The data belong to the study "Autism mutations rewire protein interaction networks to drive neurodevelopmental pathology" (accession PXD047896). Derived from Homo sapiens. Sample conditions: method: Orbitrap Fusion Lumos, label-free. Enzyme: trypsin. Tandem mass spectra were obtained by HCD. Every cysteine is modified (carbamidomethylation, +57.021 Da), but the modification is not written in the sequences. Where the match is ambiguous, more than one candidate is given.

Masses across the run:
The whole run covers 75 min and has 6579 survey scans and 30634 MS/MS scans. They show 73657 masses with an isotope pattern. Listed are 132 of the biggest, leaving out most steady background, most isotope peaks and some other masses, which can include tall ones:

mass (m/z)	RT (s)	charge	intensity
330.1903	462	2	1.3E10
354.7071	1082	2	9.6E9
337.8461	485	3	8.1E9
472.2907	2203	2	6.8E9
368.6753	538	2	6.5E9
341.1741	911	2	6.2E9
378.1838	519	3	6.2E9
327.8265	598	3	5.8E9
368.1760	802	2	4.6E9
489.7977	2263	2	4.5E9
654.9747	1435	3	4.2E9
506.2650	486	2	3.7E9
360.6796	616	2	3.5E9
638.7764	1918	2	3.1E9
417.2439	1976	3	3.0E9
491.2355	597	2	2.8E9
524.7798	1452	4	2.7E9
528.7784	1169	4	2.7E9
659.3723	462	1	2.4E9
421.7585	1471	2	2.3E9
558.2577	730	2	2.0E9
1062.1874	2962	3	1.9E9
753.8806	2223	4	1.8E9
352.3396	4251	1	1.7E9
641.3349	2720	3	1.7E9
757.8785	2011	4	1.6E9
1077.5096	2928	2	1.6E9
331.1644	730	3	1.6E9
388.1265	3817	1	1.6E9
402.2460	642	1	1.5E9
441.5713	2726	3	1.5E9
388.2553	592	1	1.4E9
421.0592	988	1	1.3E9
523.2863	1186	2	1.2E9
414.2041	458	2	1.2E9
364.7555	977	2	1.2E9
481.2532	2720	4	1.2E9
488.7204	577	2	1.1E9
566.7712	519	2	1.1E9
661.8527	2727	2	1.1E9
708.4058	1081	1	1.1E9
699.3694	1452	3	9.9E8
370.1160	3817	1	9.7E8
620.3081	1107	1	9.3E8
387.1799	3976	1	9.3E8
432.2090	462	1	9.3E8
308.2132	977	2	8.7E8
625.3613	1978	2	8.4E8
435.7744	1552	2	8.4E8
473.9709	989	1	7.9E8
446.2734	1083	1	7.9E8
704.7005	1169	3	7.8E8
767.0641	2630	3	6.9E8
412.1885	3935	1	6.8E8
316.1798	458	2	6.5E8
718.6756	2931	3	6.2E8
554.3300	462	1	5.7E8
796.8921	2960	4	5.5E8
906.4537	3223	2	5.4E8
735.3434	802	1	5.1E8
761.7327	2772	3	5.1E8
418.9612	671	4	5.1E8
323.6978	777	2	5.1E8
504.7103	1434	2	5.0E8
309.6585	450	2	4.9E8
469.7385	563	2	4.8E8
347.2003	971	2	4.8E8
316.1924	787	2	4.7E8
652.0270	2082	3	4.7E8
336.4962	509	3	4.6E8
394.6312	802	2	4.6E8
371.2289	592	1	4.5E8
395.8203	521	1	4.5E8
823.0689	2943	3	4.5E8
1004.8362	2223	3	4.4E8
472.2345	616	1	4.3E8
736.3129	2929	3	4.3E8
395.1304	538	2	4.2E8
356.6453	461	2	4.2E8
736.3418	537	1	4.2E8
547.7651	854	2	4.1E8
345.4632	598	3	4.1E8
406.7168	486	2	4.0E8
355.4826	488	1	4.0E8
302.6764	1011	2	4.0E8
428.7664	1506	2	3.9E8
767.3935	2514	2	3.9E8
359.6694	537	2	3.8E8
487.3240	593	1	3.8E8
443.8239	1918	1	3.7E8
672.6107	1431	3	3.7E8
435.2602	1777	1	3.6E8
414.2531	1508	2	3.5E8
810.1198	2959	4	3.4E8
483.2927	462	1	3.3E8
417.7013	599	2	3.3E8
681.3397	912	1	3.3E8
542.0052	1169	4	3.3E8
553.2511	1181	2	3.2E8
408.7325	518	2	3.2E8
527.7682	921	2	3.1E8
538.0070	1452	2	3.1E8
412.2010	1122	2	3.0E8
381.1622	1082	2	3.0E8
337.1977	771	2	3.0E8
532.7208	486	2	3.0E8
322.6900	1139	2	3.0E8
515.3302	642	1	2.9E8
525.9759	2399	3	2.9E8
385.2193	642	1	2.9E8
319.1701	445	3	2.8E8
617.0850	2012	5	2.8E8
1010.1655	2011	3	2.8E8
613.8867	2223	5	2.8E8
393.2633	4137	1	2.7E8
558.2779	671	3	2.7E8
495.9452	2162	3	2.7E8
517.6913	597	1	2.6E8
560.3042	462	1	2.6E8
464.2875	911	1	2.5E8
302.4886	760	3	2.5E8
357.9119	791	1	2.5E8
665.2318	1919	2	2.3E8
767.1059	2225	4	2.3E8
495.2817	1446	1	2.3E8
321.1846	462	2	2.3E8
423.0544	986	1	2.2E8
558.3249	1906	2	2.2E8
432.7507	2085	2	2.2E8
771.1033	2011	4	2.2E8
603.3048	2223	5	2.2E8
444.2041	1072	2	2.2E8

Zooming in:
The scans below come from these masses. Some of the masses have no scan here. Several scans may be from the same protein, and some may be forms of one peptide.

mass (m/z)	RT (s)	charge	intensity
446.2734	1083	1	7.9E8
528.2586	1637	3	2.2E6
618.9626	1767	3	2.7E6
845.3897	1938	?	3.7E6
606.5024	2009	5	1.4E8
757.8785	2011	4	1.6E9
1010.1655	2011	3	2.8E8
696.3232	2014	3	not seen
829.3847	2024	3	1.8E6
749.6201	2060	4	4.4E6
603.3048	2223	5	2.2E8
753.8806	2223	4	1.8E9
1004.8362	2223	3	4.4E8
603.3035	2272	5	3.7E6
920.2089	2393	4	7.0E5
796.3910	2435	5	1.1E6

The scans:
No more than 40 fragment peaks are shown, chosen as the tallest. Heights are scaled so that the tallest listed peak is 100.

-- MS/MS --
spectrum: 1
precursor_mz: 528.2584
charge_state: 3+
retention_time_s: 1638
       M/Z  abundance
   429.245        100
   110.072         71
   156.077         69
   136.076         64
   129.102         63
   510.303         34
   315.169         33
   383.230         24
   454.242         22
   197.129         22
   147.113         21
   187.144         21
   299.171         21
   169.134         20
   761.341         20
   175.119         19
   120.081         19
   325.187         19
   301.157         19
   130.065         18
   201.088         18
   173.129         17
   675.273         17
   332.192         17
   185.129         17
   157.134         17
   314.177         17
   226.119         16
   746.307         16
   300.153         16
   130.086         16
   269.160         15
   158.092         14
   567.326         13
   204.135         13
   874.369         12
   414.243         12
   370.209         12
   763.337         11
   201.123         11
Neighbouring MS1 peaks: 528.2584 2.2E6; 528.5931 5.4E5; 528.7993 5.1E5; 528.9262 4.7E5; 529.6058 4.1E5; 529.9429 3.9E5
Best hit: YSSHAEAQAAINALH
Probability correct: 99%
Identified fragments:
110.07: imm. H
136.08: imm. Y
156.08: y1
269.16: y2
299.17: internal AIN
370.21: internal AAIN
454.24: y4
567.33: y5
675.27: b6
746.31: b7
874.37: b8

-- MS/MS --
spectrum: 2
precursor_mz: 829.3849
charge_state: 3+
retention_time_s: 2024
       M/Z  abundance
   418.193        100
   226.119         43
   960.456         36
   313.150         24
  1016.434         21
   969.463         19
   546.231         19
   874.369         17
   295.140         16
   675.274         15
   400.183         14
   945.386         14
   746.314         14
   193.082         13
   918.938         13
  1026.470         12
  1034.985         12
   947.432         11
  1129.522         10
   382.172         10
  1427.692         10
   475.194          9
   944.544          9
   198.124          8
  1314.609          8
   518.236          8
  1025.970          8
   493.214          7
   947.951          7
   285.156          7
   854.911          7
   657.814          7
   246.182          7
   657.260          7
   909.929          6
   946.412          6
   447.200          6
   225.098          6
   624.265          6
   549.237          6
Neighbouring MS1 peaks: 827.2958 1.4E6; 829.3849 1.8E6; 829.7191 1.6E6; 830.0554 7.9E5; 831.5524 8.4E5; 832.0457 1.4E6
Compared with scan 1, this peptide measures about 903.38 Da heavier. Recurring here: that scan's b6, b7 and b8.
Best hit: YSSHAEAQAAINALHGSQTMPGASS
Probability correct: 99%
Identified fragments:
193.08: y2
225.10: internal SH
226.12: internal PGA
313.15: internal PGAS
400.18: y5-H2O
418.19: y5
447.20: a4
475.19: b4
518.24: a5
546.23: b5
549.24: y6
657.26: b6-H2O
657.81: b13²⁺
675.27: b6
746.31: b7
854.91: b17²⁺
874.37: b8
909.93: b18-H2O²⁺
918.94: b18²⁺
960.46: b19-H2O²⁺
969.46: b19²⁺
1016.43: b10
1025.97: b20-H2O²⁺
1026.47: b20-NH3²⁺
1034.99: b20²⁺
1129.52: b11
1314.61: b13
1427.69: b14

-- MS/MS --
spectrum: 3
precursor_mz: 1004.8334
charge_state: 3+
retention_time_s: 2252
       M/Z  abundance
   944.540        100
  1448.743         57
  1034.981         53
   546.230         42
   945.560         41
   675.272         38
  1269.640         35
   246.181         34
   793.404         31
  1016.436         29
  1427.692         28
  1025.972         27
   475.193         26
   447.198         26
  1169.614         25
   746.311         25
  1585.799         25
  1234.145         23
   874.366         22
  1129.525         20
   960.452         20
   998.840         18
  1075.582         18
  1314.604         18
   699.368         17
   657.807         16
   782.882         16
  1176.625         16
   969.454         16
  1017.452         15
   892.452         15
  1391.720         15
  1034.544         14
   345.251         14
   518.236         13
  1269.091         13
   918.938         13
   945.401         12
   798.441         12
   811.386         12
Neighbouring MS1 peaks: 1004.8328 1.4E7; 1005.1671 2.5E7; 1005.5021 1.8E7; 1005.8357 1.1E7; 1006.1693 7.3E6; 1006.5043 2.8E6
Relative to scan 2, this peptide measures about 526.35 Da heavier. Recurring here: that scan's b10, b11, b13, b13²⁺, b14, b18²⁺, b19²⁺ and b20²⁺. Moved by the same mass: scan 2's y5 to 944.54 (y10 here), y6 to 1075.58 (y11 here).
Best hit: YSSHAEAQAAINALHGSQTMPGASSSLVVK
Probability correct: 99%
Identified fragments:
246.18: y2
345.25: y3
447.20: a4
475.19: b4
518.24: a5
546.23: b5
657.81: b13²⁺
675.27: b6
746.31: b7
782.88: b15²⁺
793.40: y16²⁺
811.39: b16²⁺
874.37: b8
892.45: y27³⁺
918.94: b18²⁺
944.54: y10
945.40: b9
960.45: b19-H2O²⁺
969.45: b19²⁺
1016.44: b10
1025.97: b20-H2O²⁺
1034.54: y21²⁺
1034.98: b20²⁺
1075.58: y11
1129.53: b11
1169.61: y24²⁺
1176.63: y12
1234.15: y25²⁺
1269.64: y26²⁺
1314.60: b13
1391.72: y14
1427.69: b14
1448.74: y15
1585.80: y16

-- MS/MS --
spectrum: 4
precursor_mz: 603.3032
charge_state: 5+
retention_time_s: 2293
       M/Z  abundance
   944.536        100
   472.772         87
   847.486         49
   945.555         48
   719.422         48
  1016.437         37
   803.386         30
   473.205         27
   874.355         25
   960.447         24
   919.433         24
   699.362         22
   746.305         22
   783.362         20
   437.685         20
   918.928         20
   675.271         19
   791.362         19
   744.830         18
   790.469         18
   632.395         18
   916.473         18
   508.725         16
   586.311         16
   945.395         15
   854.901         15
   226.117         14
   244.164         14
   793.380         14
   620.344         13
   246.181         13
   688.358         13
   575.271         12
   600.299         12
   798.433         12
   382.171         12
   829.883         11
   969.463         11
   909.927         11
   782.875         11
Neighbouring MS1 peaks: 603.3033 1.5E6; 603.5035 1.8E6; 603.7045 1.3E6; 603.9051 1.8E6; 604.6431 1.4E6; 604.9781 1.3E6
The same neutral mass as scan 3, in a different charge state. Shared peaks include scan 3's b8, b9, b10, b15²⁺, b18²⁺, b19²⁺, y2 and y10.
Best hit: YSSHAEAQAAINALHGSQTMPGASSSLVVK
Probability correct: 99%
Identified fragments:
226.12: internal PGA
246.18: y2
437.69: b8²⁺
472.77: y10²⁺
473.21: b9²⁺
508.73: b10²⁺
632.40: y6
675.27: b6
719.42: y7
746.31: b7
782.88: b15²⁺
790.47: y8
847.49: y9
854.90: b17²⁺
874.36: b8
909.93: b18-H2O²⁺
918.93: b18²⁺
919.43: b18²⁺ M+1
944.54: y10
945.40: b9
960.45: b19-H2O²⁺
969.46: b19²⁺
1016.44: b10

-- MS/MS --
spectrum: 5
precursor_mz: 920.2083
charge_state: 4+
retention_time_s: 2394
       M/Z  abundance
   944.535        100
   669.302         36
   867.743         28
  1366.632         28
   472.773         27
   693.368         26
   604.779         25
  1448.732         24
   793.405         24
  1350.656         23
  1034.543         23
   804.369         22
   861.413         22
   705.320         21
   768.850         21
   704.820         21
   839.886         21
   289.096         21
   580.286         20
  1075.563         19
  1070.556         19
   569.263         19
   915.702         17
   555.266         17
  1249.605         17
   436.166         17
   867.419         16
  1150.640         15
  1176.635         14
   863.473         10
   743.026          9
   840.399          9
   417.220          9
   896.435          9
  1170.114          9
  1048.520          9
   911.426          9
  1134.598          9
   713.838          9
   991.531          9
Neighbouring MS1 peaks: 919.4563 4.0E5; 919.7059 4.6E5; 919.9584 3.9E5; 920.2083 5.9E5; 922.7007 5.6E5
Best hit: GCAFVKYSSHAEAQAAIN(deam)ALHGSQTMPGASSSLVVK via the M+2 peak
Probability correct: 45%
Competing matches: GCAFVKYSSHAEAQAAINALHGSQTMPGASSSLVVK via the M+3 peak, 40%
A deamidated peptide is hard to tell from a heavier isotope of the unmodified one.
Identified fragments for the leading candidate:
289.10: b3
436.17: b4
472.77: y10²⁺
569.26: b10²⁺
604.78: b11²⁺
669.30: b12²⁺
704.82: b13²⁺
705.32: b13²⁺ M+1
768.85: b14²⁺
793.41: y16²⁺
804.37: b15²⁺
839.89: b16²⁺
867.74: b25³⁺
896.44: b17²⁺
911.43: b26³⁺
944.54: y10
1070.56: y22²⁺
1134.60: y23²⁺
1170.11: y24²⁺
1176.64: y12
1366.63: b26²⁺
1448.73: y15

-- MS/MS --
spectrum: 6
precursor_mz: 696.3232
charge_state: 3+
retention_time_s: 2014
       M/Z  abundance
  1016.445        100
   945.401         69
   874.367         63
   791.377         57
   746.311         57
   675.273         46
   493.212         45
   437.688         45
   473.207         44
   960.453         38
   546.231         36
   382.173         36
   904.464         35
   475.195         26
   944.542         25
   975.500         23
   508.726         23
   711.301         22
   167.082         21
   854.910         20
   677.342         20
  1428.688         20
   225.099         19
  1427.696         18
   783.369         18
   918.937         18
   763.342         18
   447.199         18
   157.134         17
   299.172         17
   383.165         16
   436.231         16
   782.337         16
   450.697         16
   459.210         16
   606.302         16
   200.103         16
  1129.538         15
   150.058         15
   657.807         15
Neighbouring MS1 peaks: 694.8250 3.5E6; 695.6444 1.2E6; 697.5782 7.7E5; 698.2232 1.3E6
Relative to scan 2, this peptide measures about 399.19 Da lighter. The peaks in common include scan 2's b7, b8, b10, b11, b13²⁺, b14, b17²⁺ and b18²⁺.
Best hit: YSSHAEAQAAINALHGSQTM
Probability correct: 99%
Identified fragments:
150.06: y1
200.10: internal AQ
225.10: internal SH
299.17: internal AIN
383.17: internal SSHA
436.23: internal NALH
437.69: b8²⁺
447.20: a4
473.21: b9²⁺
475.20: b4
508.73: b10²⁺
546.23: b5
657.81: b13²⁺
675.27: b6
746.31: b7
854.91: b17²⁺
874.37: b8
918.94: b18²⁺
945.40: b9
960.45: b19-H2O²⁺
1016.45: b10
1129.54: b11
1427.70: b14
1428.69: b14 M+1

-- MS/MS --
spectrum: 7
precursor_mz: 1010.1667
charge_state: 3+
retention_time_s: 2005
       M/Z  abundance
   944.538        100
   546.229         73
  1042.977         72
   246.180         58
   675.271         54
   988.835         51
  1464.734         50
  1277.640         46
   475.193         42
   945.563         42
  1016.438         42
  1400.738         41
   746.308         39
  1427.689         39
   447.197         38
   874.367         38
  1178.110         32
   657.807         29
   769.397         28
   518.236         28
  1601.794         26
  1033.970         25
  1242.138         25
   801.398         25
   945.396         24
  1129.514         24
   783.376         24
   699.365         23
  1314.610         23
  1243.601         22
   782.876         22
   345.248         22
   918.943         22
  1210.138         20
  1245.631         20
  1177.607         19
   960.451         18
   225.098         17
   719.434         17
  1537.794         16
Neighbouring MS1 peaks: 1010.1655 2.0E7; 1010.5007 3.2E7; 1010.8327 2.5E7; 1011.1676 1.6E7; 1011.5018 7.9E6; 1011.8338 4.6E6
Relative to scan 4, this peptide measures about 16.00 Da heavier. Recurring here: that scan's b7, b8, b9, b10, b15²⁺, y2, y7 and y10.
Best hit: YSSHAEAQAAINALHGSQTM(ox)PGASSSLVVK
Probability correct: 99%
Identified fragments:
225.10: internal SH
246.18: y2
345.25: y3
447.20: a4
475.19: b4
518.24: a5
546.23: b5
657.81: b13²⁺
675.27: b6
719.43: y7
746.31: b7
769.40: y16-CH4SO²⁺
782.88: b15²⁺
783.38: b15²⁺ M+1
801.40: y16²⁺
874.37: b8
944.54: y10
945.40: b9
960.45: b19-H2O²⁺
988.84: p-CH4SO³⁺
1016.44: b10
1033.97: b20-H2O²⁺
1042.98: b20²⁺
1129.51: b11
1177.61: y24²⁺
1178.11: y24²⁺ M+1
1242.14: y25²⁺
1277.64: y26²⁺
1314.61: b13
1400.74: y15-CH4SO
1427.69: b14
1464.73: y15
1537.79: y16-CH4SO
1601.79: y16

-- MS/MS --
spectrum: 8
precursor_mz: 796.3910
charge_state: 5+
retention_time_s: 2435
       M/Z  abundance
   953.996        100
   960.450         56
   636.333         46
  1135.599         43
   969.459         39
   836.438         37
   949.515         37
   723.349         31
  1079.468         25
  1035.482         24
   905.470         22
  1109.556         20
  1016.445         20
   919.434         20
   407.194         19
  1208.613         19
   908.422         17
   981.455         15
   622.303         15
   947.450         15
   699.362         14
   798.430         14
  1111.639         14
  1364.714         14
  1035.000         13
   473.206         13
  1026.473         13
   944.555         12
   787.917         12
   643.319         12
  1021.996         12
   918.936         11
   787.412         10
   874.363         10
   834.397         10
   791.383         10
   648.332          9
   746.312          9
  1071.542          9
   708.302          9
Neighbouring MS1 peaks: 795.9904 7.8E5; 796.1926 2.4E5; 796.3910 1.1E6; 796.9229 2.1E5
Best hit: YSSHAEAQAAINALHGSQTMPGASSSLVVKFADTDKER via the M+3 peak
Probability correct: 70%
Competing matches: YSSHAEAQAAIN(deam)ALHGSQTMPGASSSLVVKFADTDKER via the M+2 peak, 15%
A deamidated peptide is hard to tell from a heavier isotope of the unmodified one.
Identified fragments for the leading candidate:
473.21: b9²⁺
636.33: y18³⁺
648.33: y5
746.31: b7
834.40: y7
874.36: b8
905.47: y17²⁺
918.94: b18²⁺
919.43: b18²⁺ M+1
954.00: y18²⁺
960.45: b19-H2O²⁺
969.46: b19²⁺
981.46: y8
1016.45: b10
1026.47: b20-NH3²⁺
1071.54: b32³⁺
1109.56: y9
1208.61: y10

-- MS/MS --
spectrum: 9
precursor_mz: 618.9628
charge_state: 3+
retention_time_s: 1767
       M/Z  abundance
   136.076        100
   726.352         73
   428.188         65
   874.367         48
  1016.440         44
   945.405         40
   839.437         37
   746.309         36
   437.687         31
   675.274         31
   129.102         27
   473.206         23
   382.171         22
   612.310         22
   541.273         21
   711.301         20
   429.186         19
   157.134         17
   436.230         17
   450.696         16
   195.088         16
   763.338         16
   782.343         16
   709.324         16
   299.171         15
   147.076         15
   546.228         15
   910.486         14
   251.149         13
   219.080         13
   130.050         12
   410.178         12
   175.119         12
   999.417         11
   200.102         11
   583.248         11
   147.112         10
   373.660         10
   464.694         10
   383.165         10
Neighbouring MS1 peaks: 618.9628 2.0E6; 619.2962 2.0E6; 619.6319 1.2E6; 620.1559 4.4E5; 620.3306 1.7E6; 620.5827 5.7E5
Compared with scan 6, this peptide measures about 232.08 Da lighter. Shared peaks include scan 6's b5, b6, b7, b8, b8²⁺, b9, b9²⁺ and b10.
Best hit: YSSHAEAQAAINALHGSQ
Probability correct: 99%
Identified fragments:
130.05: y1-NH3
136.08: imm. Y
147.08: y1
195.09: internal HG
200.10: internal AQ
251.15: internal LH
299.17: internal AIN
373.66: b7²⁺
383.17: internal SSHA
410.18: y4-H2O
428.19: y4
436.23: internal NALH
437.69: b8²⁺
464.69: b9-NH3²⁺
473.21: b9²⁺
541.27: y5
546.23: b5
612.31: y6
675.27: b6
709.32: y7-NH3
726.35: y7
746.31: b7
839.44: y8
874.37: b8
945.41: b9
999.42: b10-NH3
1016.44: b10

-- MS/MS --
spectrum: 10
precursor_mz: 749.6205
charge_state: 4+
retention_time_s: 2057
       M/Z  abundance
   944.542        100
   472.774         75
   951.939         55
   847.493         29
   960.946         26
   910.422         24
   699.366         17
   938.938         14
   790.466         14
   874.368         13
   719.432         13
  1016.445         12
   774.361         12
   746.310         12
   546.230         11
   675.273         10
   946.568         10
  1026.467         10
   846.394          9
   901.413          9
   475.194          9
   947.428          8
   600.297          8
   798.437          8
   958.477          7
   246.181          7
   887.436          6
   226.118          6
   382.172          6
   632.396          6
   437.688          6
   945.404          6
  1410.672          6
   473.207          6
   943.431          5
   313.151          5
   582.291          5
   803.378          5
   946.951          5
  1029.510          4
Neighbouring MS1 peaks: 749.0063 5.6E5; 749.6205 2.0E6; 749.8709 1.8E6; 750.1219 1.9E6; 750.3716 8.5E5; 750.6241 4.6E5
Compared with scan 3, this peptide measures about 17.03 Da lighter. Shared peaks include that scan's b5, b6, b7, b8, b9, b10, y2 and y10. Moved by the same mass, divided by the ion's charge: scan 3's b14 to 1410.67, b15²⁺ to 774.36, b18²⁺ to 910.42, b19²⁺ to 960.95, b20²⁺ to 1026.47.
Best hit: YSSHAEAQAAIN(-nh3)ALHGSQTMPGASSSLVVK
Probability correct: 70%
Identified fragments:
226.12: internal PGA
246.18: y2
313.15: internal PGAS
437.69: b8²⁺
472.77: y10²⁺
473.21: b9²⁺
475.19: b4
546.23: b5
632.40: y6
675.27: b6
719.43: y7
746.31: b7
774.36: b15²⁺
790.47: y8
846.39: b17²⁺
847.49: y9
874.37: b8
901.41: b18-H2O²⁺
910.42: b18²⁺
944.54: y10
945.40: b9
951.94: b19-H2O²⁺
960.95: b19²⁺
1016.45: b10
1026.47: b20²⁺
1410.67: b14

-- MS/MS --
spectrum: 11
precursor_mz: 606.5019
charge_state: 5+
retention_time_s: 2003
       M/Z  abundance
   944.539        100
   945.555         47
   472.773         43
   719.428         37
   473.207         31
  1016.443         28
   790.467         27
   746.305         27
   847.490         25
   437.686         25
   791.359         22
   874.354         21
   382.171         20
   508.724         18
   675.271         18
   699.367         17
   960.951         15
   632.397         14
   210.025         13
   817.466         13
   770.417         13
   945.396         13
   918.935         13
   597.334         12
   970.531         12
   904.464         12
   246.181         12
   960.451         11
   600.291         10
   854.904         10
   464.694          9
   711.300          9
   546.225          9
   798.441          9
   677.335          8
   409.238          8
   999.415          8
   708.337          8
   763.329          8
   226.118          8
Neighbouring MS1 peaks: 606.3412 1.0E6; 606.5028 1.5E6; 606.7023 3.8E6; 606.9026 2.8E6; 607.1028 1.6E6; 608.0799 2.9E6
The same neutral mass as scan 7, in a different charge state and at about the same time. The peaks in common include that scan's b5, b6, b7, b9, b10, y2, y7 and y10.
Best hit: YSSHAEAQAAINALHGSQTM(ox)PGASSSLVVK
Probability correct: 90%
Identified fragments:
226.12: internal PGA
246.18: y2
437.69: b8²⁺
464.69: b9-NH3²⁺
472.77: y10²⁺
473.21: b9²⁺
508.72: b10²⁺
546.23: b5
632.40: y6
675.27: b6
719.43: y7
746.31: b7
790.47: y8
847.49: y9
854.90: b17²⁺
918.94: b18²⁺
944.54: y10
945.40: b9
960.45: b19-H2O²⁺
960.95: b19-NH3²⁺
999.42: b10-NH3
1016.44: b10

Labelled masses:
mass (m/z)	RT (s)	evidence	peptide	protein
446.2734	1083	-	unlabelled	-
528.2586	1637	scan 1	YSSHAEAQAAINALH	CELF4
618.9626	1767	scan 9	YSSHAEAQAAINALHGSQ	CELF4
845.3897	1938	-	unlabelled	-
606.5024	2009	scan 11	YSSHAEAQAAINALHGSQTM(ox)PGASSSLVVK	CELF4
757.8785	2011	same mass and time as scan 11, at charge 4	YSSHAEAQAAINALHGSQTM(ox)PGASSSLVVK	CELF4
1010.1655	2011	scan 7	YSSHAEAQAAINALHGSQTM(ox)PGASSSLVVK	CELF4
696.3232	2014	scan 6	YSSHAEAQAAINALHGSQTM	CELF4
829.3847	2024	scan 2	YSSHAEAQAAINALHGSQTMPGASS	CELF4
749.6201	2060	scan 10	YSSHAEAQAAIN(-nh3)ALHGSQTMPGASSSLVVK (uncertain)	CELF4, if the peptide is right
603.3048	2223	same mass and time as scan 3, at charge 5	YSSHAEAQAAINALHGSQTMPGASSSLVVK	CELF4
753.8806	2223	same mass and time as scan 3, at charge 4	YSSHAEAQAAINALHGSQTMPGASSSLVVK	CELF4
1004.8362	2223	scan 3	YSSHAEAQAAINALHGSQTMPGASSSLVVK	CELF4
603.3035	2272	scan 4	YSSHAEAQAAINALHGSQTMPGASSSLVVK	CELF4
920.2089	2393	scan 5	GCAFVKYSSHAEAQAAIN(deam)ALHGSQTMPGASSSLVVK via the M+2 peak (uncertain)	CELF4
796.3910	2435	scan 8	YSSHAEAQAAINALHGSQTMPGASSSLVVKFADTDKER via the M+3 peak (uncertain)	CELF4

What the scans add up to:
- Scans 1, 2, 3, 4, 5, 6, 7, 8, 9 and 11: 7 peptides of CUGBP Elav-like family member 4 (CELF4, Q9BZC1). These scans cover residues 193-236 of its 486 residues. Scan 10 may belong here too.